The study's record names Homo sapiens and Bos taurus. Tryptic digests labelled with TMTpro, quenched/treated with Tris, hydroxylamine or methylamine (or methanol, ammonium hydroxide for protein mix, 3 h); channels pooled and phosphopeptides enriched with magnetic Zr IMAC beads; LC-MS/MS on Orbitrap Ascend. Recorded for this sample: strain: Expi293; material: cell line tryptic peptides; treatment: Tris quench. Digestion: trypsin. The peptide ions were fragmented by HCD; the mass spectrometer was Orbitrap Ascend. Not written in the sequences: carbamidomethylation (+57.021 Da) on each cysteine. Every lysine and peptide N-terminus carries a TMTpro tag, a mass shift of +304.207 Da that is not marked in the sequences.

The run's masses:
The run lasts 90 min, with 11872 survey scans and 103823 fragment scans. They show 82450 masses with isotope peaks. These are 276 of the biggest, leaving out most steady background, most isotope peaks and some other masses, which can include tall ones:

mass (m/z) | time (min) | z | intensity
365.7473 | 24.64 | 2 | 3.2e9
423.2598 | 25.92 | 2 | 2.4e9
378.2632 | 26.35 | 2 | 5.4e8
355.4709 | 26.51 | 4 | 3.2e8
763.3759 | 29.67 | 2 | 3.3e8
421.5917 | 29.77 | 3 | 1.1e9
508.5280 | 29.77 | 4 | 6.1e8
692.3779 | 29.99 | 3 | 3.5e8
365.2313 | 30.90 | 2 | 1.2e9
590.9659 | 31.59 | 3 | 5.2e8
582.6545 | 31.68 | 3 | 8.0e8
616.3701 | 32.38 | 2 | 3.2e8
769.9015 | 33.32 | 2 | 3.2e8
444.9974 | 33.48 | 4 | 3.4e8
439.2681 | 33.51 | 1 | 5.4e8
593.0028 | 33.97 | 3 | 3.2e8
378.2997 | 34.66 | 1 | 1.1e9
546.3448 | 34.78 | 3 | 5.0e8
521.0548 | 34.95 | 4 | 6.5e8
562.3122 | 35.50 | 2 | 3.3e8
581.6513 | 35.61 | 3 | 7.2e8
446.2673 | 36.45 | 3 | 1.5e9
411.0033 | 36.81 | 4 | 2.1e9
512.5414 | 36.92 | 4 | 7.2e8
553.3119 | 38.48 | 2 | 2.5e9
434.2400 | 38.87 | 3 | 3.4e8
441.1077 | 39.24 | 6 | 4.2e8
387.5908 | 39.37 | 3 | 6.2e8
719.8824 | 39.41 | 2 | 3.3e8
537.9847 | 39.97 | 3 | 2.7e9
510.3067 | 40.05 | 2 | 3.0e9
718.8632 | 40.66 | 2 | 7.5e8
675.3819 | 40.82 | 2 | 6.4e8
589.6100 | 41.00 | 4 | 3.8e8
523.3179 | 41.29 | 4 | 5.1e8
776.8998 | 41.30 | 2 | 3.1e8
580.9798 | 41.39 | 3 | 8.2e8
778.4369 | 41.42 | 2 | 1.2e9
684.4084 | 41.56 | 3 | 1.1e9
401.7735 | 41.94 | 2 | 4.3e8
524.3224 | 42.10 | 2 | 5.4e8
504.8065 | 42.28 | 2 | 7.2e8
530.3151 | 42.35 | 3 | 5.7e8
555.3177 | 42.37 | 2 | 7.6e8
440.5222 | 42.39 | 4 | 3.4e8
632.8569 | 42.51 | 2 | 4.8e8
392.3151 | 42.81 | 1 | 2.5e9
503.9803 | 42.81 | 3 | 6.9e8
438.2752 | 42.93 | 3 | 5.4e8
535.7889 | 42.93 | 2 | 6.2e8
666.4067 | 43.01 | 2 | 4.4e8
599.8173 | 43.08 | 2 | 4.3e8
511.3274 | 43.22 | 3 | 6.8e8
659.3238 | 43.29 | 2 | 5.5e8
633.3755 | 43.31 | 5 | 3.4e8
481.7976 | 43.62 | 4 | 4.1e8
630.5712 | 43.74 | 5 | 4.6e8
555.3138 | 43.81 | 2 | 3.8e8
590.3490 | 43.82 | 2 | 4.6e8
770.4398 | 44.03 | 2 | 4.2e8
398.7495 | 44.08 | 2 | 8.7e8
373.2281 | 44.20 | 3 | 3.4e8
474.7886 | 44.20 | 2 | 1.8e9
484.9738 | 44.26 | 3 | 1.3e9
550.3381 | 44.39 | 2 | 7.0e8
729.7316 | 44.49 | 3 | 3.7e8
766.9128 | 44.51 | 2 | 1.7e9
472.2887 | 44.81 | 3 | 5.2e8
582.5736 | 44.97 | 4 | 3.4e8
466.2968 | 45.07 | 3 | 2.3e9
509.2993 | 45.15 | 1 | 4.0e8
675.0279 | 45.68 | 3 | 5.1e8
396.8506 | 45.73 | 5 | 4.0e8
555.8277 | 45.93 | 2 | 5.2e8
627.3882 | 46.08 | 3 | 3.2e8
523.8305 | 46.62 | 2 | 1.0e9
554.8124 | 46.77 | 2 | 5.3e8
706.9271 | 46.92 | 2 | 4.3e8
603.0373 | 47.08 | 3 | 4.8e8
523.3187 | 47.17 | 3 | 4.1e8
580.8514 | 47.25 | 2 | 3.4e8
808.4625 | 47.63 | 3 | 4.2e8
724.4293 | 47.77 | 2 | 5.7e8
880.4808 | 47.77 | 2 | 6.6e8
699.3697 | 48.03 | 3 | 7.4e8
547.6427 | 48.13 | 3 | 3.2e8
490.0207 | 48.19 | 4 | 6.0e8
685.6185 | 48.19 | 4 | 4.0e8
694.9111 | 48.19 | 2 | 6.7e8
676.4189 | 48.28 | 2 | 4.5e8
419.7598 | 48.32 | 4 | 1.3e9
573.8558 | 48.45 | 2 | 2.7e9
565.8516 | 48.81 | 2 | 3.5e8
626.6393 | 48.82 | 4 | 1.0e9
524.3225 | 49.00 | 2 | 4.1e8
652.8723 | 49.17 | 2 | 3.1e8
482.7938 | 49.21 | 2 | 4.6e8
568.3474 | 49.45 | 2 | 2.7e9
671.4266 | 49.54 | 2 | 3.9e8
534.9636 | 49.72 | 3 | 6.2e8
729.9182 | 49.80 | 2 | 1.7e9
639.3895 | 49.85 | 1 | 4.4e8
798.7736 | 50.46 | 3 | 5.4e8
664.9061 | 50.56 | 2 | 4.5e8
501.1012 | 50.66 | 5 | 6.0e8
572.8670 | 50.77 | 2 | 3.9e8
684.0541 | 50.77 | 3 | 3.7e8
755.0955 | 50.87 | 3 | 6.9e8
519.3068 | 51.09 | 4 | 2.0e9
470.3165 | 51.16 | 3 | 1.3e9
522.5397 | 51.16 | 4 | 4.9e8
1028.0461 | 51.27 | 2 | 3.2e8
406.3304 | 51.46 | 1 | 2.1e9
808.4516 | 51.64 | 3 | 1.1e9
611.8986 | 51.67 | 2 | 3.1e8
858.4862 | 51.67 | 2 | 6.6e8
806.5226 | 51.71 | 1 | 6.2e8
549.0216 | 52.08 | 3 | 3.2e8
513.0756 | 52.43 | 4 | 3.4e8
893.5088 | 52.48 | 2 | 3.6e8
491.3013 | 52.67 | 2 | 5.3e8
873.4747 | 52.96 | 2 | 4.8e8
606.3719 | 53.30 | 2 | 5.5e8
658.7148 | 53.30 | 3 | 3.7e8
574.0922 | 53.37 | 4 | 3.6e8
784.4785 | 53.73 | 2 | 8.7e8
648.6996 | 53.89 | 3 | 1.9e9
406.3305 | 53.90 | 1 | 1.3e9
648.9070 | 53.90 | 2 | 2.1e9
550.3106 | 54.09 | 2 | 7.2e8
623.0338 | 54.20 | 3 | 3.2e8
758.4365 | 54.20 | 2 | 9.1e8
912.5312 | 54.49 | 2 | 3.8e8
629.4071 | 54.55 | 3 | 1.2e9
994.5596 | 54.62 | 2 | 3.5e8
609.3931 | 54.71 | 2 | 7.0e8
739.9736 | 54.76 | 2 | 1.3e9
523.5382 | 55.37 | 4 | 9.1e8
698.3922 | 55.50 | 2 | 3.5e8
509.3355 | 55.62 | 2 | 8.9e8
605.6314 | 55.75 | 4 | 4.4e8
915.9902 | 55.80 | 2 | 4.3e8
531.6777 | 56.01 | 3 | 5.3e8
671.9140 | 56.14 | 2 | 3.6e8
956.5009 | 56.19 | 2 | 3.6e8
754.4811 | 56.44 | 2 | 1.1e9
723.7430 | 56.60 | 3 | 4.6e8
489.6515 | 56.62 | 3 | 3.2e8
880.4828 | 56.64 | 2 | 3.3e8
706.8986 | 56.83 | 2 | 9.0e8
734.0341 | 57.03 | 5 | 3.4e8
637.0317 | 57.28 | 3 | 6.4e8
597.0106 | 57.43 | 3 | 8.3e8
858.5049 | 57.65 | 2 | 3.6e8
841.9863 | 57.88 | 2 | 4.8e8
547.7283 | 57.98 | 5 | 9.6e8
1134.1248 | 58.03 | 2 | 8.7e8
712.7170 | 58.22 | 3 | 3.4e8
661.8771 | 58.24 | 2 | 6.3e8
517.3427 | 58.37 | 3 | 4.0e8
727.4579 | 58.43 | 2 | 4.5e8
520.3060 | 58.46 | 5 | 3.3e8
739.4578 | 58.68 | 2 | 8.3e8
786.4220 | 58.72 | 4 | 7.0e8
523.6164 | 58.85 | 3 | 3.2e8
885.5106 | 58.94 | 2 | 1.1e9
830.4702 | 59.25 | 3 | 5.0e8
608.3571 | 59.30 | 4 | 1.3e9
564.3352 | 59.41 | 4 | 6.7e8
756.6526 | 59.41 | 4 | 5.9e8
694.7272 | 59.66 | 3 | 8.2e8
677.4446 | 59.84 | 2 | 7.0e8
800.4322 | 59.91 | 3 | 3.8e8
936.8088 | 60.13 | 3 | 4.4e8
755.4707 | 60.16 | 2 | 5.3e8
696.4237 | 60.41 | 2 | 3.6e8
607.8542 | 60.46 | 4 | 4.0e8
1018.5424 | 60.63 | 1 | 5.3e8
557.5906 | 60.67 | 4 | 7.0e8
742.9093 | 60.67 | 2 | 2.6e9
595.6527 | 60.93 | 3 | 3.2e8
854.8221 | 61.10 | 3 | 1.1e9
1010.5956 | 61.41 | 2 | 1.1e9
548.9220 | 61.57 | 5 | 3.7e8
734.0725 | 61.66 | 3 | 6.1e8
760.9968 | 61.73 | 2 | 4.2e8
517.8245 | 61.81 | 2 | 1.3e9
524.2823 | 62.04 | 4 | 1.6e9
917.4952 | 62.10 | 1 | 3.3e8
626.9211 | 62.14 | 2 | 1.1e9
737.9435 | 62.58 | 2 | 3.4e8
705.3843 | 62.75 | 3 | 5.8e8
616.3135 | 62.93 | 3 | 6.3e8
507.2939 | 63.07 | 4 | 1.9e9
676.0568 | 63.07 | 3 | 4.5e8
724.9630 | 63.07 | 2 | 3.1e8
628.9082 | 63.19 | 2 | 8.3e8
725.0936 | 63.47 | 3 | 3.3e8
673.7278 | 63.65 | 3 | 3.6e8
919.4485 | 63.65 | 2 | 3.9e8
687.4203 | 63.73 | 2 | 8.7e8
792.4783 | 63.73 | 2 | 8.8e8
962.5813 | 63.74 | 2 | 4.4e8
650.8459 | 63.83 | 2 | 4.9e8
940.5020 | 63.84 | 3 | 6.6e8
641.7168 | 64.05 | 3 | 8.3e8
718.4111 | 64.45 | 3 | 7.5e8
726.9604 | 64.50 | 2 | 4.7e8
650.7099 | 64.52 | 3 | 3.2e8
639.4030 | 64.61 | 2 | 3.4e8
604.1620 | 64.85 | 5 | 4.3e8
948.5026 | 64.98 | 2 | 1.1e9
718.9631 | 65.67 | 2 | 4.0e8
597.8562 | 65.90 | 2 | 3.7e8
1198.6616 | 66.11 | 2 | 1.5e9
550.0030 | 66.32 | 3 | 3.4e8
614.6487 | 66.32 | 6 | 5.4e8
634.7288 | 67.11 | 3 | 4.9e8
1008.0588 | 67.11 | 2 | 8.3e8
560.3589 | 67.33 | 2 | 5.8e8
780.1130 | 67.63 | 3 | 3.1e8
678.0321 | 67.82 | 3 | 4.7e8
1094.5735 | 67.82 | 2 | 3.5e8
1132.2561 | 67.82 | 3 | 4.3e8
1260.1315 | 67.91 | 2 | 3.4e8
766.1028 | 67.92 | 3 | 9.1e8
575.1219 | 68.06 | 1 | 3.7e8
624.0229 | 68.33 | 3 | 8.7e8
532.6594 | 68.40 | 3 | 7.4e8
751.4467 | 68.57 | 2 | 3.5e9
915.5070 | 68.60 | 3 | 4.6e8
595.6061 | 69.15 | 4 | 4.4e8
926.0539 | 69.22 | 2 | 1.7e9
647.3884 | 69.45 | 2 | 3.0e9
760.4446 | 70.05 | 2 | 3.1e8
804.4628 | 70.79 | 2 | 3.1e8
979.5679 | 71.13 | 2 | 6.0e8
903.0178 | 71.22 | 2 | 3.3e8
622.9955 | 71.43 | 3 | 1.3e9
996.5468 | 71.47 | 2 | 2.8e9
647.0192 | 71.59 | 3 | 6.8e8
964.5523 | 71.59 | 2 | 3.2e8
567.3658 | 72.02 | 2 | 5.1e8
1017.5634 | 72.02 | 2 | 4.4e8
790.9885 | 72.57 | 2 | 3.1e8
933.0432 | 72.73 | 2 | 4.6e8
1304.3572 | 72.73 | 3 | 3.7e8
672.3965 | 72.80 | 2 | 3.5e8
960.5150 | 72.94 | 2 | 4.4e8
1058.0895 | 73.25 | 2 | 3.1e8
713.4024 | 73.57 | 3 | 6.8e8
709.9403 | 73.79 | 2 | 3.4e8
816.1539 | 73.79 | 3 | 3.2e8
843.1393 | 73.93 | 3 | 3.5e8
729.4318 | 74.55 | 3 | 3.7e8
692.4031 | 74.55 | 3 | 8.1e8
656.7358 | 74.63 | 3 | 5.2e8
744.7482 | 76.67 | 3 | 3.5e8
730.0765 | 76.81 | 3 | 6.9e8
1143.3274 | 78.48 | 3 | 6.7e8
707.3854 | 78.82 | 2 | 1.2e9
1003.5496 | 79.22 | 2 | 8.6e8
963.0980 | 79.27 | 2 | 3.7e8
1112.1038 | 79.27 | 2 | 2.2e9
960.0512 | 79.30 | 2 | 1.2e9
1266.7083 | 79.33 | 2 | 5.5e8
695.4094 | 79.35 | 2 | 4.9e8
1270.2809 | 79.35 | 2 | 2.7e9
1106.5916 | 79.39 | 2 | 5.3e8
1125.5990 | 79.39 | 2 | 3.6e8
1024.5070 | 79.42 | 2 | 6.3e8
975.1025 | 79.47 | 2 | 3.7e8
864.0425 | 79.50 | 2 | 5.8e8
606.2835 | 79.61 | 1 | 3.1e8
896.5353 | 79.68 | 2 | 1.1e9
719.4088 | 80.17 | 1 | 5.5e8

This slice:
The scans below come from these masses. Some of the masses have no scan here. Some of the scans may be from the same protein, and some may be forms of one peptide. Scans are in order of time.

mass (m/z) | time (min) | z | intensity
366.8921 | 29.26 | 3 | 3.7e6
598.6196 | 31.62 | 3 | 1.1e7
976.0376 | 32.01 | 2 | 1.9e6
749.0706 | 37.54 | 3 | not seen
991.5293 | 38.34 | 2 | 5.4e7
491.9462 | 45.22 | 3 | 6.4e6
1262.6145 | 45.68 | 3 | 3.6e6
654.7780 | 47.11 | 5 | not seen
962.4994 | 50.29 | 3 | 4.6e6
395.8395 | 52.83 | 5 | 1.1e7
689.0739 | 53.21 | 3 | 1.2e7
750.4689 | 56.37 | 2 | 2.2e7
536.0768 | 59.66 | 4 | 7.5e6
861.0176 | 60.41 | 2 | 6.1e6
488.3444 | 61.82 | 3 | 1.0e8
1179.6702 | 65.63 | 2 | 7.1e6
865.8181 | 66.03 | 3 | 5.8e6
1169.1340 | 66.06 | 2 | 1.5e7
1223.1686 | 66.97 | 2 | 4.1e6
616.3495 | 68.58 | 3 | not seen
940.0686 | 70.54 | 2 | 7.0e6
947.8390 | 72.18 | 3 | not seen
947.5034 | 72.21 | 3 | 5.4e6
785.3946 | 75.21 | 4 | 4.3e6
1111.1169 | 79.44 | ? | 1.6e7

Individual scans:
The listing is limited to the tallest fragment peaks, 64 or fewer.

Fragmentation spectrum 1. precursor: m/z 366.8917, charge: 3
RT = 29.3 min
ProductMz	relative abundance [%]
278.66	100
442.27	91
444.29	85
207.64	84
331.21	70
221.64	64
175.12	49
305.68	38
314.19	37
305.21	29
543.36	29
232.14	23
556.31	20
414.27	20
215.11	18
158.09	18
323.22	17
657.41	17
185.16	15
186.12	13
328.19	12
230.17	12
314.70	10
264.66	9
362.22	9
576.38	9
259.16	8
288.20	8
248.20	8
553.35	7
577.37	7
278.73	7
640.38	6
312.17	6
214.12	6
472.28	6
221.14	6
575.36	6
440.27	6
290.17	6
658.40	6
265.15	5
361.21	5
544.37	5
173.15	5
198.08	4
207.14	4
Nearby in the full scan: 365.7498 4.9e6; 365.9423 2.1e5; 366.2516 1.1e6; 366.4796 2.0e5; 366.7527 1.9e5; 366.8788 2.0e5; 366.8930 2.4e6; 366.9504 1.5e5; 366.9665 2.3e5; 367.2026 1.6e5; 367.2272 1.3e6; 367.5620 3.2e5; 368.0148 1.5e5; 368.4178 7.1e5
Call: HNVIVGR (99%)
From: Structural maintenance of chromosomes protein 3 (SMC3, Q9UQE7)
Labelled peaks:
- y(1), 175.12
- y(2), 232.14
- y(3), 331.21
- y(4), 444.29
- y(5), 543.36
- b(1), 442.27
- b(1)^2+, 221.64
- b(2), 556.31
- b(2)^2+, 278.66
- b(3)^2+, 328.19
- y(1)-NH3, 158.09
- y(2)-NH3, 215.11
- y(6)-NH3, 640.38
- a(1), 414.27
- cleaved tag, 305.21

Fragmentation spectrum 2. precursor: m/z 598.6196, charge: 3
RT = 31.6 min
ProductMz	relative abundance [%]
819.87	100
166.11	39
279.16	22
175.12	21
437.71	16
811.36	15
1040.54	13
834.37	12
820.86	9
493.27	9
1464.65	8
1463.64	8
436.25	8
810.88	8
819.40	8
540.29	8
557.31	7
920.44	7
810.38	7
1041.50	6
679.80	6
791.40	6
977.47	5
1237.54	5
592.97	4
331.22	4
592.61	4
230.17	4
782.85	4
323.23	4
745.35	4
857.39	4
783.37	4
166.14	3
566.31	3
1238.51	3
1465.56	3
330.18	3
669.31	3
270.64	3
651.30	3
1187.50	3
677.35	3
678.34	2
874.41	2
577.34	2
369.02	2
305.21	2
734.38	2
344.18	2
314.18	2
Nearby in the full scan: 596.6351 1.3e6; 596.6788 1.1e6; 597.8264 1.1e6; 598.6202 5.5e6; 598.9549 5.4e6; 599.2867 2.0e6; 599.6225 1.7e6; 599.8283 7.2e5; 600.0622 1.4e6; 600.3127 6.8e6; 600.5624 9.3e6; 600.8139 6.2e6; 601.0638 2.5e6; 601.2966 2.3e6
Call: MGPSGGEGMEPERR (99%)
From: LIM and SH3 domain protein 1 (LASP1, Q14847)
Labelled peaks:
- y(1), 175.12
- y(2), 331.22
- y(2)^2+, 166.11
- y(4), 557.31
- y(4)^2+, 279.16
- y(7), 874.41
- y(7)^2+, 437.71
- y(12)^2+, 651.30
- y(13)^2+, 679.80
- b(1), 436.25
- b(2), 493.27
- b(4), 677.35
- b(5), 734.38
- b(6), 791.40
- b(7), 920.44
- b(8), 977.47
- b(10), 1237.54
- b(12), 1463.64
- b(13)^2+, 810.38
- y(4)-NH3, 540.29
- y(4)-NH3^2+, 270.64
- y(5)-NH3, 669.31
- y(7)-NH3, 857.39
- y(11)-NH3, 1187.50
- prec-H2O^3+, 592.61
- b(13)^2+ M+1, 810.88
- b(12) M+1, 1464.65

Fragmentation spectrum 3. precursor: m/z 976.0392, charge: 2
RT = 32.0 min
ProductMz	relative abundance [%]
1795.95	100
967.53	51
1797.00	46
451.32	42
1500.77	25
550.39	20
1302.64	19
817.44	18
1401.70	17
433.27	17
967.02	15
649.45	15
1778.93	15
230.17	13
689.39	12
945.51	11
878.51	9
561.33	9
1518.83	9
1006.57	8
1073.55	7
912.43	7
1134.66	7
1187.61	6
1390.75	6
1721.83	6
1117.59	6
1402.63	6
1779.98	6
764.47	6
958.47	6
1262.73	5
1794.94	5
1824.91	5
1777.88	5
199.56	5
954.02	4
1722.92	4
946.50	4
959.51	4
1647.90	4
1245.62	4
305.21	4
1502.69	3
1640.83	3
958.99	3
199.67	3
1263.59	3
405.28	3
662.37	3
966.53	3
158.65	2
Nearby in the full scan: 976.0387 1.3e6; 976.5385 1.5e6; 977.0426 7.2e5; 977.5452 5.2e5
Call: QQQQQQNDVVK (99%)
From: Ras-related protein Rab-35 (RAB35, Q15286)
Labelled peaks:
- y(1), 451.32
- y(2), 550.39
- y(3), 649.45
- y(4), 764.47
- y(5), 878.51
- y(6), 1006.57
- y(7), 1134.66
- y(9), 1390.75
- y(10), 1518.83
- b(1), 433.27
- b(2), 561.33
- b(3), 689.39
- b(4), 817.44
- b(5), 945.51
- b(6), 1073.55
- b(7), 1187.61
- b(8), 1302.64
- b(9), 1401.70
- b(10), 1500.77
- y(7)-NH3, 1117.59
- a(1), 405.28
- prec-H2O^2+, 967.02
- prec-NH3^2+, 967.53
- cleaved tag, 305.21

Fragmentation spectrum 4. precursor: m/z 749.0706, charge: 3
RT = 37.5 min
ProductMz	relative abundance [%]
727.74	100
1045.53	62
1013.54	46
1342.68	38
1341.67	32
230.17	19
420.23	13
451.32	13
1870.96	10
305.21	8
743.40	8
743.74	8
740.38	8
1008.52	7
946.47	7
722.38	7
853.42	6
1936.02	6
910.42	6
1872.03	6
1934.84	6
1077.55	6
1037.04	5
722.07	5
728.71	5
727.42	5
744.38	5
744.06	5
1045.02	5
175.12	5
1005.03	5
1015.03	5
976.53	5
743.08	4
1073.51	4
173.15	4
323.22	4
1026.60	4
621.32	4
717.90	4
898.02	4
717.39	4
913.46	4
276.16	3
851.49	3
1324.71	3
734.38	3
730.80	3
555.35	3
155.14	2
Call: none found

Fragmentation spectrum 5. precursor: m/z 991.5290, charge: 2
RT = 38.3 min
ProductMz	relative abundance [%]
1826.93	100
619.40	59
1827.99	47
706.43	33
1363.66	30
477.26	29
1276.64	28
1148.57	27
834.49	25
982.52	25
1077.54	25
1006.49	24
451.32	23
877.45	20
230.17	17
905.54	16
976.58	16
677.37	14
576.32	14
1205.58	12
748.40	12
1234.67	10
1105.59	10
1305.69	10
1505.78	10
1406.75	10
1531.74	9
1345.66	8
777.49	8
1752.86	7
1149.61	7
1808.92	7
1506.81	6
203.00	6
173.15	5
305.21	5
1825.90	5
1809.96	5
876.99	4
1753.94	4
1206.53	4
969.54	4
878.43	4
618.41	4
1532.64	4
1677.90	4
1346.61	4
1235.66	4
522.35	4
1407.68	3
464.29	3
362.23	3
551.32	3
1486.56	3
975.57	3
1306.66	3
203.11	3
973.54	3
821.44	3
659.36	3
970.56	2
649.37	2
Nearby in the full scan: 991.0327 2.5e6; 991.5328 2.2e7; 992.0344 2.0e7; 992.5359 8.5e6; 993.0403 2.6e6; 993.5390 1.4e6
Call: GDVTAEEAAGASPAK (99%)
From: MARCKS-related protein (MARCKSL1, P49006)
Labelled peaks:
- y(1), 451.32
- y(2), 522.35
- y(3), 619.40
- y(4), 706.43
- y(5), 777.49
- y(6), 834.49
- y(7), 905.54
- y(8), 976.58
- y(9), 1105.59
- y(10), 1234.67
- y(11), 1305.69
- y(12), 1406.75
- y(13), 1505.78
- b(1), 362.23
- b(2), 477.26
- b(3), 576.32
- b(4), 677.37
- b(5), 748.40
- b(6), 877.45
- b(7), 1006.49
- b(8), 1077.54
- b(9), 1148.57
- b(10), 1205.58
- b(11), 1276.64
- b(12), 1363.66
- b(14), 1531.74
- b(4)-H2O, 659.36
- b(12)-H2O, 1345.66
- prec-H2O^2+, 982.52
- cleaved tag, 305.21

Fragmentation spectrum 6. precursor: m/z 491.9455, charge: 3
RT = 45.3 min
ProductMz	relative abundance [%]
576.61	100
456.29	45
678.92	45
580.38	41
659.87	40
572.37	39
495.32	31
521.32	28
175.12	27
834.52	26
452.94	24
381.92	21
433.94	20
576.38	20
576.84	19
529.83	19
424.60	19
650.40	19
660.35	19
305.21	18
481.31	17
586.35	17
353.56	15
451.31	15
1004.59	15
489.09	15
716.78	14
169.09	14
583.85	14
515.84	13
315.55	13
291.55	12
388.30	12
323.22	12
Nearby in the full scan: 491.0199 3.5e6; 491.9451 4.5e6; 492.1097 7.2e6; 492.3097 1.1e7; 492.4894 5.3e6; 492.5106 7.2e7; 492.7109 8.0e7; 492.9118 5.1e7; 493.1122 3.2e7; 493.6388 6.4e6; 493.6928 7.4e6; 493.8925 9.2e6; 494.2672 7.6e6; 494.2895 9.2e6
Call: unknown

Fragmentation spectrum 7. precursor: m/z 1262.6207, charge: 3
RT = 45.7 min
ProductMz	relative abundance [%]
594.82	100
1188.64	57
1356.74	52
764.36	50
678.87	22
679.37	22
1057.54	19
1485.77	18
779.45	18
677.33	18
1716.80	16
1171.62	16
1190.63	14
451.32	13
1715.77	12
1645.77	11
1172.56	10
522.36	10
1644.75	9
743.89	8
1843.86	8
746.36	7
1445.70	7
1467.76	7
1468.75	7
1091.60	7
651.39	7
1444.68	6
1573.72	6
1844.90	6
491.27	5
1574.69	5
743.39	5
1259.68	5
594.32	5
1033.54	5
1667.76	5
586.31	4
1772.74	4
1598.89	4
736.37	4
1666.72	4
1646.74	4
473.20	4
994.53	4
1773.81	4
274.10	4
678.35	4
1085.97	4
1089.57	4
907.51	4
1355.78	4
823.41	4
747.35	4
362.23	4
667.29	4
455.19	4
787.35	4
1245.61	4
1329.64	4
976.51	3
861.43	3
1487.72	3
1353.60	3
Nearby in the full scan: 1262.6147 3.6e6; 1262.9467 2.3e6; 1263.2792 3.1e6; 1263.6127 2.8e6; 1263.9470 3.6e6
Call: GEGESPPVNGTDEAAGATGDAIEPAPPSQGAEAK (99%)
From: MARCKS-related protein (MARCKSL1, P49006)
Labelled peaks:
- y(1), 451.32
- y(2), 522.36
- y(3), 651.39
- y(5), 779.45
- y(6), 907.51
- y(7), 994.53
- y(8), 1091.60
- y(9), 1188.64
- y(9)^2+, 594.82
- y(10), 1259.68
- y(11), 1356.74
- y(11)^2+, 678.87
- y(12), 1485.77
- y(12)^2+, 743.39
- y(13), 1598.89
- y(22)^2+, 1171.62
- b(1), 362.23
- b(2), 491.27
- b(4), 677.33
- b(5), 764.36
- b(6), 861.43
- b(8), 1057.54
- b(11), 1329.64
- b(12), 1444.68
- b(13), 1573.72
- b(14), 1644.75
- b(15), 1715.77
- b(17), 1843.86
- y(9)-NH3^2+, 586.31
- y(12)-H2O, 1467.76
- y(12)-NH3, 1468.75
- b(5)-H2O, 746.36
- a(5), 736.37
- int(GES), 274.10
- y(12)^2+ M+1, 743.89

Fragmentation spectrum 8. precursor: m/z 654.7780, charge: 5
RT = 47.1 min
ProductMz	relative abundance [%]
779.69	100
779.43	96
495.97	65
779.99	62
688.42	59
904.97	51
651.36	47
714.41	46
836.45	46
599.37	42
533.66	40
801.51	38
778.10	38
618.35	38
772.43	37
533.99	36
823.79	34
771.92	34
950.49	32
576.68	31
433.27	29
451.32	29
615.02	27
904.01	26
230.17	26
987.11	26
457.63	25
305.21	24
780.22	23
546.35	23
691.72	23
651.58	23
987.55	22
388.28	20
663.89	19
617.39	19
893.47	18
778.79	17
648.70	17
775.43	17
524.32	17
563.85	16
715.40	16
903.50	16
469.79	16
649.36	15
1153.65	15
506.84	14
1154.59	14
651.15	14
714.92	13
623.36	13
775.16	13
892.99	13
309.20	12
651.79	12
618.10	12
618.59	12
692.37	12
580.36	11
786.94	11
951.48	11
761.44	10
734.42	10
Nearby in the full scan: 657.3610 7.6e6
Call: QIAAIHKDLEDTEANKEK (99%)
From: Structural maintenance of chromosomes protein 3 (SMC3, Q9UQE7)
Labelled peaks:
- y(1), 451.32
- y(2), 580.36
- y(3)^2+, 506.84
- y(4)^2+, 563.85
- y(5)^2+, 599.37
- y(6)^2+, 663.89
- y(7)^2+, 714.41
- y(8)^2+, 771.92
- y(9)^2+, 836.45
- y(10)^2+, 892.99
- y(11)^2+, 950.49
- y(12)^3+, 778.10
- y(13)^3+, 823.79
- b(1), 433.27
- b(2), 546.35
- b(3), 617.39
- b(4), 688.42
- b(5), 801.51
- b(6)^2+, 469.79
- b(7)^3+, 457.63
- b(8)^3+, 495.97
- b(9)^3+, 533.66
- b(10)^3+, 576.68
- b(11)^3+, 615.02
- b(12)^3+, 648.70
- b(13)^3+, 691.72
- b(14)^3+, 715.40
- cleaved tag, 305.21

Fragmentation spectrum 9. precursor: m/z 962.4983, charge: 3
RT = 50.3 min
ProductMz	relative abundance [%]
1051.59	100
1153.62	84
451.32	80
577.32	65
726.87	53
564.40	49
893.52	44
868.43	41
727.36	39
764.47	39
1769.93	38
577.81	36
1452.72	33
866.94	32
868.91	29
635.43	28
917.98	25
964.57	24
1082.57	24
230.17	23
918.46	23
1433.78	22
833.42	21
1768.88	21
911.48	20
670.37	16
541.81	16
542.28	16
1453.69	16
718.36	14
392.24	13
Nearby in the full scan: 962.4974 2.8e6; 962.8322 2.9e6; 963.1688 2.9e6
Call: VHELQGNAPSDPDAVSAEEALK (99%)
From: Elongator complex protein 1 (ELP1, O95163)
Labelled peaks:
- y(1), 451.32
- y(2), 564.40
- y(3), 635.43
- y(4), 764.47
- y(5), 893.52
- y(6), 964.57
- y(7), 1051.59
- y(11), 1433.78
- y(14)^2+, 866.94
- b(3), 670.37
- b(4)^2+, 392.24
- b(7), 1082.57
- b(7)^2+, 541.81
- b(8), 1153.62
- b(8)^2+, 577.32
- b(11), 1452.72
- b(11)^2+, 726.87
- b(14)^2+, 868.43
- b(15)^2+, 917.98
- b(11)-NH3^2+, 718.36

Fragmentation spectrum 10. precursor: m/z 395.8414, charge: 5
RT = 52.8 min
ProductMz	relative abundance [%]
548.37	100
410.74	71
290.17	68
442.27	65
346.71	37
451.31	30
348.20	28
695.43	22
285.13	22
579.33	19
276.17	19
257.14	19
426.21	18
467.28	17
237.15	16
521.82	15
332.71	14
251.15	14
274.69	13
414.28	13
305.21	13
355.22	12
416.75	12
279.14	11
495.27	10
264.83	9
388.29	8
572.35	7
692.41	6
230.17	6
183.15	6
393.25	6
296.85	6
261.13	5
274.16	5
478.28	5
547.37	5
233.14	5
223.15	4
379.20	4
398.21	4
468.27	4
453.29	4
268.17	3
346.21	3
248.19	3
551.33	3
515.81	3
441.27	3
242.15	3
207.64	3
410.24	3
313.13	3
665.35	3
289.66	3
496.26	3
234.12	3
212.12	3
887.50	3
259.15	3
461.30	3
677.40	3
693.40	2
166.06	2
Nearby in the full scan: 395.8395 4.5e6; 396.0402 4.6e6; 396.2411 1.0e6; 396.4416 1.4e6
Call: HHLQIPIHFPK (99%)
From: Glutathione S-transferase kappa 1 (GSTK1, Q9Y2Q3)
Labelled peaks:
- y(1), 451.31
- y(2), 548.37
- y(2)^2+, 274.69
- y(3), 695.43
- y(4)^2+, 416.75
- y(6)^2+, 521.82
- b(1), 442.27
- b(2), 579.33
- b(2)^2+, 290.17
- b(3), 692.41
- b(3)^2+, 346.71
- b(4)^2+, 410.74
- b(4)^3+, 274.16
- b(5)^2+, 467.28
- b(6)^2+, 515.81
- b(7)^2+, 572.35
- a(1), 414.28
- a(2), 551.33
- int(HL-CO), 223.15
- int(LQ), 242.15
- int(HL), 251.15
- int(HF-CO), 257.14
- int(HF), 285.13
- int(PIH), 348.20
- int(HLQ), 379.20
- int(PIHF), 495.27
- cleaved tag, 305.21

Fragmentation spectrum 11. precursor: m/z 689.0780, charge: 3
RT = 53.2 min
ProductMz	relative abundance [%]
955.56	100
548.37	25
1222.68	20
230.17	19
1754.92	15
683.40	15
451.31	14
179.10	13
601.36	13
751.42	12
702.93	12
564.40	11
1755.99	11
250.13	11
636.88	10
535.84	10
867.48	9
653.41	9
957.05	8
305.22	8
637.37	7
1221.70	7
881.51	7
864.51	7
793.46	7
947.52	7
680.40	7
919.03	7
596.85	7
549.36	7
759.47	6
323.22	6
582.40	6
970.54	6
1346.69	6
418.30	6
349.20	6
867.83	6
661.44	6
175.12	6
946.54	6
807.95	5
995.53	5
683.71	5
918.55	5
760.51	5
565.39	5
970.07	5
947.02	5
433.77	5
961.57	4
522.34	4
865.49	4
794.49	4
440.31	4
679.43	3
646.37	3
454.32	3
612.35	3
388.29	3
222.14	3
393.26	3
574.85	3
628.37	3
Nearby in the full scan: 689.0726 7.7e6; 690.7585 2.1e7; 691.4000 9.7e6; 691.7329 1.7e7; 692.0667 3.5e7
Call: KGLYMANDLK (99%)
From: Glutathione S-transferase kappa 1 (GSTK1, Q9Y2Q3)
Labelled peaks:
- y(1), 451.31
- y(2), 564.40
- y(3), 679.43
- y(4), 793.46
- y(5), 864.51
- y(6), 995.53
- b(4)^2+, 535.84
- b(5)^2+, 601.36
- b(6)^2+, 636.88
- b(8)^2+, 751.42
- b(9)^2+, 807.95
- b(6)-NH3^2+, 628.37
- prec-NH3^3+, 683.40

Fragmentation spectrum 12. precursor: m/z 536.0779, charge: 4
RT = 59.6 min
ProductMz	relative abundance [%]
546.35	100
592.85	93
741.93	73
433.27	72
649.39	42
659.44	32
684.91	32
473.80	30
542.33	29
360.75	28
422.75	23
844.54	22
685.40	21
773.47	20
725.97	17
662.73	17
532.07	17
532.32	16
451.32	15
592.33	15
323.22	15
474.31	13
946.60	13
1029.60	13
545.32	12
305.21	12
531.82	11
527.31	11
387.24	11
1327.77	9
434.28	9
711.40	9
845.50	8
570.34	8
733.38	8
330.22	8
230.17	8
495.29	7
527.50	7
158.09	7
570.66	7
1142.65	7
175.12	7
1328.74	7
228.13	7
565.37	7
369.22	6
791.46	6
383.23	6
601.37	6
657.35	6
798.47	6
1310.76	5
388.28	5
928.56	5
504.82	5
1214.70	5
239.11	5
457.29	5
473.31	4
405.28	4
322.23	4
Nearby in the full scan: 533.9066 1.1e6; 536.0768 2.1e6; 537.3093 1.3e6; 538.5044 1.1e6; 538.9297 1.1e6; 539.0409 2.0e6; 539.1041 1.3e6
Call: QLLNAITHPEIRK (99%)
From: Dephospho-CoA kinase domain-containing protein (DCAKD, Q8WVC6)
Labelled peaks:
- y(1), 451.32
- y(3)^2+, 360.75
- y(5)^2+, 473.80
- y(6)^2+, 542.33
- y(7)^2+, 592.85
- y(8)^2+, 649.39
- y(9)^2+, 684.91
- y(10)^2+, 741.93
- y(11)^2+, 798.47
- y(12)^3+, 570.34
- b(1), 433.27
- b(2), 546.35
- b(3), 659.44
- b(4), 773.47
- b(10)^2+, 711.40
- prec-NH3^4+, 531.82
- int(LN), 228.13
- int(TH), 239.11
- cleaved tag, 305.21
- prec-NH3^4+ M+1, 532.07
- prec-NH3^4+ M+2, 532.32

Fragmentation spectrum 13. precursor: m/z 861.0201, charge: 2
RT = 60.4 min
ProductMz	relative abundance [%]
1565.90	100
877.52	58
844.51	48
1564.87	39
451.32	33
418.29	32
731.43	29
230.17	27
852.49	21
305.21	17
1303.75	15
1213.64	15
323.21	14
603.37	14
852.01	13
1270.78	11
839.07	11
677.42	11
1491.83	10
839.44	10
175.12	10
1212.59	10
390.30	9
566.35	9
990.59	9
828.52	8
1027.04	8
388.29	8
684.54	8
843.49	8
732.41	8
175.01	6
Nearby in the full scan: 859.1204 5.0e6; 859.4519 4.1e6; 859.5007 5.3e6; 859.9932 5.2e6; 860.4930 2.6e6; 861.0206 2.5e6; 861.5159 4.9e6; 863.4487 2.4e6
Call: INAQLPLTDK (99%)
From: Dephospho-CoA kinase domain-containing protein (DCAKD, Q8WVC6)
Labelled peaks:
- y(1), 451.32
- y(2), 566.35
- y(5), 877.52
- y(6), 990.59
- y(9), 1303.75
- b(1), 418.29
- b(3), 603.37
- b(4), 731.43
- b(5), 844.51
- a(1), 390.30
- prec-H2O^2+, 852.01
- prec-NH3^2+, 852.49
- cleaved tag, 305.21

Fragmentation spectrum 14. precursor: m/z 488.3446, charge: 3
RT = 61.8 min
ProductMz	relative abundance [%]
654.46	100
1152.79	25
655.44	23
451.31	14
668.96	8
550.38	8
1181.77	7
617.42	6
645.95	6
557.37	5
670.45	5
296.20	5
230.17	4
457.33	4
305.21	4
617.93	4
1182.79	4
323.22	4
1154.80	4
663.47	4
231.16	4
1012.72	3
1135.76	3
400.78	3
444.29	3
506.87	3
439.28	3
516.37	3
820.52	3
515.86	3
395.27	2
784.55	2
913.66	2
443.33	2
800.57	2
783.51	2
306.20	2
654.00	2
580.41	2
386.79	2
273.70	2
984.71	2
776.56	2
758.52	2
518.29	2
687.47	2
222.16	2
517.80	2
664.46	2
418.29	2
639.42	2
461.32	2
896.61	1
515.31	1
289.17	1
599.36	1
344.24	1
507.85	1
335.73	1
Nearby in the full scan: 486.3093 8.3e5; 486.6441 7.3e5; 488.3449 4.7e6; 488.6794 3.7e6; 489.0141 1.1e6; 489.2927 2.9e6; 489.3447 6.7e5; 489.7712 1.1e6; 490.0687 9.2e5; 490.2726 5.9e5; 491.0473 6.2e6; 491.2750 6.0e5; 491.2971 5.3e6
Call: RIILLVK (60%)
Labelled peaks:
- y(1), 451.31
- y(2), 550.38
- y(3), 663.47
- y(4), 776.56
- b(1), 461.32
- b(1)^2+, 231.16
- b(3), 687.47
- b(3)^2+, 344.24
- b(4), 800.57
- b(4)^2+, 400.78
- b(5), 913.66
- b(5)^2+, 457.33
- b(6), 1012.72
- b(6)^2+, 506.87
- b(2)-NH3, 557.37
- b(3)-NH3, 670.45
- b(3)-NH3^2+, 335.73
- b(5)-NH3, 896.61
- cleaved tag, 305.21

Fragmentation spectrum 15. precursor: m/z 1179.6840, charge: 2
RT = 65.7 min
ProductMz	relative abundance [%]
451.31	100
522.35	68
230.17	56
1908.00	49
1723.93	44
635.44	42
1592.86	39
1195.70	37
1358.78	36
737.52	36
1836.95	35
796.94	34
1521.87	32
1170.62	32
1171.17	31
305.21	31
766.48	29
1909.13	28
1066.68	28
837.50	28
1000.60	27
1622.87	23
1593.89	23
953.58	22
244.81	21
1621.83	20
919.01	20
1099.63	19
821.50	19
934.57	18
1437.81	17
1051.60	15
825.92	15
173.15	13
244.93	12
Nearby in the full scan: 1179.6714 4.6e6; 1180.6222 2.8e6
Call: KSEIEYYAMLAK (90%)
From: Large ribosomal subunit protein eL30 (RPL30, P62888)
Labelled peaks:
- y(1), 451.31
- y(2), 522.35
- y(3), 635.44
- y(4), 766.48
- y(5), 837.50
- y(6), 1000.60
- y(11), 1621.83
- b(1), 737.52
- b(3), 953.58
- b(4), 1066.68
- b(5), 1195.70
- b(6), 1358.78
- b(7), 1521.87
- b(8), 1592.86
- b(8)^2+, 796.94
- b(9), 1723.93
- b(10)^2+, 919.01
- prec-NH3^2+, 1171.17
- cleaved tag, 305.21

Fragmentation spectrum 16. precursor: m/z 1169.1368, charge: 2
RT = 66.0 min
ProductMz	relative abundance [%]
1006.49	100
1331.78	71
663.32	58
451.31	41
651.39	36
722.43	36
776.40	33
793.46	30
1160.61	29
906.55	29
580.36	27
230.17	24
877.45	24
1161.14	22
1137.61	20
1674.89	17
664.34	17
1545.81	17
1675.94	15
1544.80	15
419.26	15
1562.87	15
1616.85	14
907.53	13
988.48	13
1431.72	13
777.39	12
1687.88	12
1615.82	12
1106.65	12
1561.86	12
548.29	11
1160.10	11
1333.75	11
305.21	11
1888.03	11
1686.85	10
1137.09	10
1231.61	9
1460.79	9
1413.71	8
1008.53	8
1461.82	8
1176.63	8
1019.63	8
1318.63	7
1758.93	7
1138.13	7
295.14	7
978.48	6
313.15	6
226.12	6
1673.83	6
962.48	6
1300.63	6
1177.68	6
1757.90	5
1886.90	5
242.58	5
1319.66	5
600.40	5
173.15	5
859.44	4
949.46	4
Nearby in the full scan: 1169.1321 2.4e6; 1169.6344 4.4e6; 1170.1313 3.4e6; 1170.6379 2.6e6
Call: NEDITEPQSILAAAEK (99%)
From: Glutathione S-transferase kappa 1 (GSTK1, Q9Y2Q3)
Labelled peaks:
- y(1), 451.31
- y(2), 580.36
- y(3), 651.39
- y(4), 722.43
- y(5), 793.46
- y(6), 906.55
- y(7), 1019.63
- y(8), 1106.65
- y(10), 1331.78
- y(11), 1460.79
- y(12), 1561.86
- b(1), 419.26
- b(2), 548.29
- b(3), 663.32
- b(4), 776.40
- b(5), 877.45
- b(6), 1006.49
- b(8), 1231.61
- b(9), 1318.63
- b(10), 1431.72
- b(11), 1544.80
- b(12), 1615.82
- b(13), 1686.85
- b(14), 1757.90
- b(5)-H2O, 859.44
- b(6)-H2O, 988.48
- b(9)-H2O, 1300.63
- b(10)-H2O, 1413.71
- prec-NH3^2+, 1160.61
- int(PQ), 226.12
- int(PQS-H2O), 295.14
- int(PQS), 313.15
- cleaved tag, 305.21
- b(11) M+1, 1545.81
- y(12) M+1, 1562.87

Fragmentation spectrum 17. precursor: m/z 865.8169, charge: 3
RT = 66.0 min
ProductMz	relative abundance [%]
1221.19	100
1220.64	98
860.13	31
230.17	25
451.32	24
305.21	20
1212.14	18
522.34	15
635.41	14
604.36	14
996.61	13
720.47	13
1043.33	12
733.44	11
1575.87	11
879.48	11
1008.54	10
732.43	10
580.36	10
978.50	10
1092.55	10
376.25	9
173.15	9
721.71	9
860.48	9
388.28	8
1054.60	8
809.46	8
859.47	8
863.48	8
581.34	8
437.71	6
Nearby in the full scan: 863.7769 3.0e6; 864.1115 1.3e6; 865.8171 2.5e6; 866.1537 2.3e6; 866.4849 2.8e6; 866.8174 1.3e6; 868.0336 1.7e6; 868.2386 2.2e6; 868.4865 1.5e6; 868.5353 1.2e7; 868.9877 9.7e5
Call: ALDQFVNFSEQKEK (99%)
From: Structural maintenance of chromosomes protein 3 (SMC3, Q9UQE7)
Labelled peaks:
- y(1), 451.32
- y(2), 580.36
- y(8)^2+, 809.46
- b(1), 376.25
- b(3), 604.36
- b(4), 732.43
- b(5), 879.48
- b(12)^2+, 1008.54
- prec-NH3^3+, 860.13
- cleaved tag, 305.21

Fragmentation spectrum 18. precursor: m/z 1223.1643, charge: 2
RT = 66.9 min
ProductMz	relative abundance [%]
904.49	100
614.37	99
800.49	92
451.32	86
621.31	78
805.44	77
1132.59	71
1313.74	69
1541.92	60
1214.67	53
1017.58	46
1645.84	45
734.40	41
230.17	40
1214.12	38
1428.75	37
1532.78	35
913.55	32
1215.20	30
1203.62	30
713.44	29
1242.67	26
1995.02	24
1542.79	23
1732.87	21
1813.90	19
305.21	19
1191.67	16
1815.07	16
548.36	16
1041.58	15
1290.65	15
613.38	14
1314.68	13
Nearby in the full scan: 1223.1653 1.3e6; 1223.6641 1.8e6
Call: SNDLAVLDASNQISVYK (99%)
From: Elongator complex protein 1 (ELP1, O95163)
Labelled peaks:
- y(1), 451.32
- y(2), 614.37
- y(3), 713.44
- y(4), 800.49
- y(5), 913.55
- y(9), 1313.74
- y(10), 1428.75
- b(3), 621.31
- b(4), 734.40
- b(5), 805.44
- b(6), 904.49
- b(7), 1017.58
- b(8), 1132.59
- b(9), 1203.62
- b(10), 1290.65
- b(12), 1532.78
- b(13), 1645.84
- b(14), 1732.87
- b(16), 1995.02
- prec-NH3^2+, 1214.67
- cleaved tag, 305.21

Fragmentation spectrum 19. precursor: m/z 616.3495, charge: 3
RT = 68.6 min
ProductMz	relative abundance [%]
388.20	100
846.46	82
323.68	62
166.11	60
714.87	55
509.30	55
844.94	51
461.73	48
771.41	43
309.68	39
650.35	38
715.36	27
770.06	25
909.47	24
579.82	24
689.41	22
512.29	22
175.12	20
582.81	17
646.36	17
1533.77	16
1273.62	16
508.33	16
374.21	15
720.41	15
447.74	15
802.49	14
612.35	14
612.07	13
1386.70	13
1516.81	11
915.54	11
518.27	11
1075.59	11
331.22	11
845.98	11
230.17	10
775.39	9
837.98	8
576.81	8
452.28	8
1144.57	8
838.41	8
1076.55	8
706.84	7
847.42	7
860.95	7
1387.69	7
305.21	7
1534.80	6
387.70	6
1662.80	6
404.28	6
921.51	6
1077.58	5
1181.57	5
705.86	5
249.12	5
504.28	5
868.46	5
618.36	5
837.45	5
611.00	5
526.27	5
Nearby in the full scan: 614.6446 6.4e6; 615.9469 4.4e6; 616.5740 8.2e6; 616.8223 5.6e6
Call: VLGDLIFNQPDRR (90%)
From: Dephospho-CoA kinase domain-containing protein (DCAKD, Q8WVC6)
Labelled peaks:
- y(1), 175.12
- y(2), 331.22
- y(2)^2+, 166.11
- y(9)^2+, 579.82
- b(1), 404.28
- b(4), 689.41
- b(5), 802.49
- b(11), 1516.81
- y(4)-NH3, 526.27
- cleaved tag, 305.21

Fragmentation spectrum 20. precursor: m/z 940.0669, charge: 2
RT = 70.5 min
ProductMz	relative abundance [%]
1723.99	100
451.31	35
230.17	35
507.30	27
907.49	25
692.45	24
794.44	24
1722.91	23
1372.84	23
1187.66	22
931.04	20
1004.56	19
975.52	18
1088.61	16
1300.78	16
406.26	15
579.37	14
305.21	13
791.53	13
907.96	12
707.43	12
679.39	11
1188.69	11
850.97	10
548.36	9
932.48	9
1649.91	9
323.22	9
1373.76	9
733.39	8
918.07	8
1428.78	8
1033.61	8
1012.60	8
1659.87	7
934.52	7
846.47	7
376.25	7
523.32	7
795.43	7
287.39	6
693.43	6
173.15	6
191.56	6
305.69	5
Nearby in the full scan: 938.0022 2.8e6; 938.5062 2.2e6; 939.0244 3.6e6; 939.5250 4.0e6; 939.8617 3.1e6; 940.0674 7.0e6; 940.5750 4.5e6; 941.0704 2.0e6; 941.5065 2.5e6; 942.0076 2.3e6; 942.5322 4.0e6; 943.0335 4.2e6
Call: TTPELEIVLQK (99%)
From: Elongator complex protein 1 (ELP1, O95163)
Labelled peaks:
- y(1), 451.31
- y(2), 579.37
- y(3), 692.45
- y(4), 791.53
- y(9), 1372.84
- b(1), 406.26
- b(2), 507.30
- b(4), 733.39
- b(5), 846.47
- b(6), 975.52
- b(7), 1088.61
- b(8), 1187.66
- b(9), 1300.78
- prec-H2O^2+, 931.04
- cleaved tag, 305.21

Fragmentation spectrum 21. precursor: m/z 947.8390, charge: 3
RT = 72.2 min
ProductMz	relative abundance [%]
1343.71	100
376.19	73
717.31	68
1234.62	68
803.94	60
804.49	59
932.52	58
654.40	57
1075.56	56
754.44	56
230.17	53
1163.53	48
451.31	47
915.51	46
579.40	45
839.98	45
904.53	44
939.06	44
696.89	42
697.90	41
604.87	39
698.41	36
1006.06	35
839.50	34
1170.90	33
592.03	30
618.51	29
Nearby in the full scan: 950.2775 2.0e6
Call: EVKNEVSLVAEGFLPEDGSGR at M+1 (90%)
From: Elongator complex protein 1 (ELP1, O95163)
Labelled peaks:
- y(4), 376.19
- y(7), 717.31
- y(11), 1163.53
- b(5)^2+, 604.87
- b(6)^2+, 654.40
- b(7)^2+, 697.90
- b(8)^2+, 754.44
- b(10)^2+, 839.50
- b(12)^2+, 932.52
- b(13)^2+, 1006.06

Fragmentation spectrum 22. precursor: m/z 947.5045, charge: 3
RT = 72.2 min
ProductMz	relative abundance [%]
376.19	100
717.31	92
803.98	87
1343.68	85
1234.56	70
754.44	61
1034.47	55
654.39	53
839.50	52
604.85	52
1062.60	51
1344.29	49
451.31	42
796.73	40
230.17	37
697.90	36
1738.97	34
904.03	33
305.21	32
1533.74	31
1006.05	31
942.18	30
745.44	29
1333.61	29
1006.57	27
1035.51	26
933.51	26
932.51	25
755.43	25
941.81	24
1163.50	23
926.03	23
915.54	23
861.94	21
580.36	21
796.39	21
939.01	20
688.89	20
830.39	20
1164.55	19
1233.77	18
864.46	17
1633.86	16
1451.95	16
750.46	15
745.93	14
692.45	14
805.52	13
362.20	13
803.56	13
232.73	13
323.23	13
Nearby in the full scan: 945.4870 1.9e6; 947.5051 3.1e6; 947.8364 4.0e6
Call: EVKNEVSLVAEGFLPEDGSGR (99%)
From: Elongator complex protein 1 (ELP1, O95163)
Labelled peaks:
- y(4), 376.19
- y(7), 717.31
- y(8), 830.39
- y(12), 1234.56
- y(15), 1533.74
- b(5)^2+, 604.85
- b(6)^2+, 654.39
- b(7)^2+, 697.90
- b(8)^2+, 754.44
- b(9)^2+, 803.98
- b(10)^2+, 839.50
- b(14)^2+, 1062.60
- b(8)-H2O^2+, 745.44
- b(8)-NH3^2+, 745.93
- cleaved tag, 305.21

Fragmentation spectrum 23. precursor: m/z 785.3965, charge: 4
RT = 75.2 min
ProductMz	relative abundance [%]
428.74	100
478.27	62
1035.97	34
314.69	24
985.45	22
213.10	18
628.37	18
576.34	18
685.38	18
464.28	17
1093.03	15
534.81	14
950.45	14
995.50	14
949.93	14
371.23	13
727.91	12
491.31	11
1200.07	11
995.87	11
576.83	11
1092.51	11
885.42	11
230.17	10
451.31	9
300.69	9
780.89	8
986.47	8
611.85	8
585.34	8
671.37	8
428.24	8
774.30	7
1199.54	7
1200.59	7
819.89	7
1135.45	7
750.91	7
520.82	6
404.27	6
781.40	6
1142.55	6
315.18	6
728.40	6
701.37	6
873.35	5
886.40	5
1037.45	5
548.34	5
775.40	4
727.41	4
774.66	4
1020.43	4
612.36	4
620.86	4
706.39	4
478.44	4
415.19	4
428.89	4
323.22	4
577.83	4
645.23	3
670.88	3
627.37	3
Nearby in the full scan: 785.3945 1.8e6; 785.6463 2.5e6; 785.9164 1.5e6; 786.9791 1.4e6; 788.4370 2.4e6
Call: VSHIDVITAEMAKDFVEDDTTHG (99%)
From: Structural maintenance of chromosomes protein 3 (SMC3, Q9UQE7)
Labelled peaks:
- y(2), 213.10
- y(4), 415.19
- y(6), 645.23
- y(8), 873.35
- y(9), 1020.43
- y(10), 1135.45
- y(12)^2+, 819.89
- y(13)^2+, 885.42
- y(14)^2+, 949.93
- y(15)^2+, 985.45
- y(16)^2+, 1035.97
- y(17)^2+, 1092.51
- b(1), 404.27
- b(2), 491.31
- b(3), 628.37
- b(3)^2+, 314.69
- b(4)^2+, 371.23
- b(5)^2+, 428.74
- b(6)^2+, 478.27
- b(7)^2+, 534.81
- b(8)^2+, 585.34
- b(9)^2+, 620.86
- b(10)^2+, 685.38
- b(11)^2+, 750.91
- b(8)-H2O^2+, 576.34
- b(9)-H2O^2+, 611.85
- prec-H2O^4+, 780.89

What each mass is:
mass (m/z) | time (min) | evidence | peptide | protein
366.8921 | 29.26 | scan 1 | HNVIVGR | SMC3
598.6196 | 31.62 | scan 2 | MGPSGGEGMEPERR | LASP1
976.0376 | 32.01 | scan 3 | QQQQQQNDVVK | RAB35
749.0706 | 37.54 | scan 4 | not assigned | -
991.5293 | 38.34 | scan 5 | GDVTAEEAAGASPAK | MARCKSL1
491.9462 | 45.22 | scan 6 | not assigned | -
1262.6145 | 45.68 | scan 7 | GEGESPPVNGTDEAAGATGDAIEPAPPSQGAEAK | MARCKSL1
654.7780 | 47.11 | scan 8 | QIAAIHKDLEDTEANKEK | SMC3
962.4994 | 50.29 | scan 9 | VHELQGNAPSDPDAVSAEEALK | ELP1
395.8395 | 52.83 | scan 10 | HHLQIPIHFPK | GSTK1
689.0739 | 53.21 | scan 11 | KGLYMANDLK | GSTK1
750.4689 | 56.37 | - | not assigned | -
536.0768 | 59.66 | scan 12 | QLLNAITHPEIRK | DCAKD
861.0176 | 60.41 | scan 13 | INAQLPLTDK | DCAKD
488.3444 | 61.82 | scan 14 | RIILLVK (uncertain) | -
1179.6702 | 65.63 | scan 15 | KSEIEYYAMLAK | RPL30
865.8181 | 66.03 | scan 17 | ALDQFVNFSEQKEK | SMC3
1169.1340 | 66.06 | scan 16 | NEDITEPQSILAAAEK | GSTK1
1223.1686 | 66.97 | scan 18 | SNDLAVLDASNQISVYK | ELP1
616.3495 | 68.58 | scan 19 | VLGDLIFNQPDRR | DCAKD
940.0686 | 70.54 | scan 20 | TTPELEIVLQK | ELP1
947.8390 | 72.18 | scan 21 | EVKNEVSLVAEGFLPEDGSGR at M+1 | ELP1
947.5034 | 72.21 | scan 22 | EVKNEVSLVAEGFLPEDGSGR | ELP1
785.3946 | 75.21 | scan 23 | VSHIDVITAEMAKDFVEDDTTHG | SMC3
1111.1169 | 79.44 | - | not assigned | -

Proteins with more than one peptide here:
- Scans 1, 8, 17 and 23: 4 peptides of Structural maintenance of chromosomes protein 3 (SMC3, Q9UQE7). These scans cover residues 27-33, 412-429, 986-999 and 1195-1217 of its 1217 residues.
- Scans 5 and 7: 2 peptides of MARCKS-related protein (MARCKSL1, P49006). These scans cover residues 11-25 and 44-77 of its 195 residues.
- Scans 9, 18, 20, 21 and 22: 4 peptides of Elongator complex protein 1 (ELP1, O95163). These scans cover residues 50-70, 436-452 and 847-879 of its 1332 residues.
- Scans 10, 11 and 16: 3 peptides of Glutathione S-transferase kappa 1 (GSTK1, Q9Y2Q3). These scans cover residues 62-71, 75-85 and 129-144 of its 226 residues.
- Scans 12, 13 and 19: 3 peptides of Dephospho-CoA kinase domain-containing protein (DCAKD, Q8WVC6). These scans cover residues 68-93 and 159-168 of its 231 residues.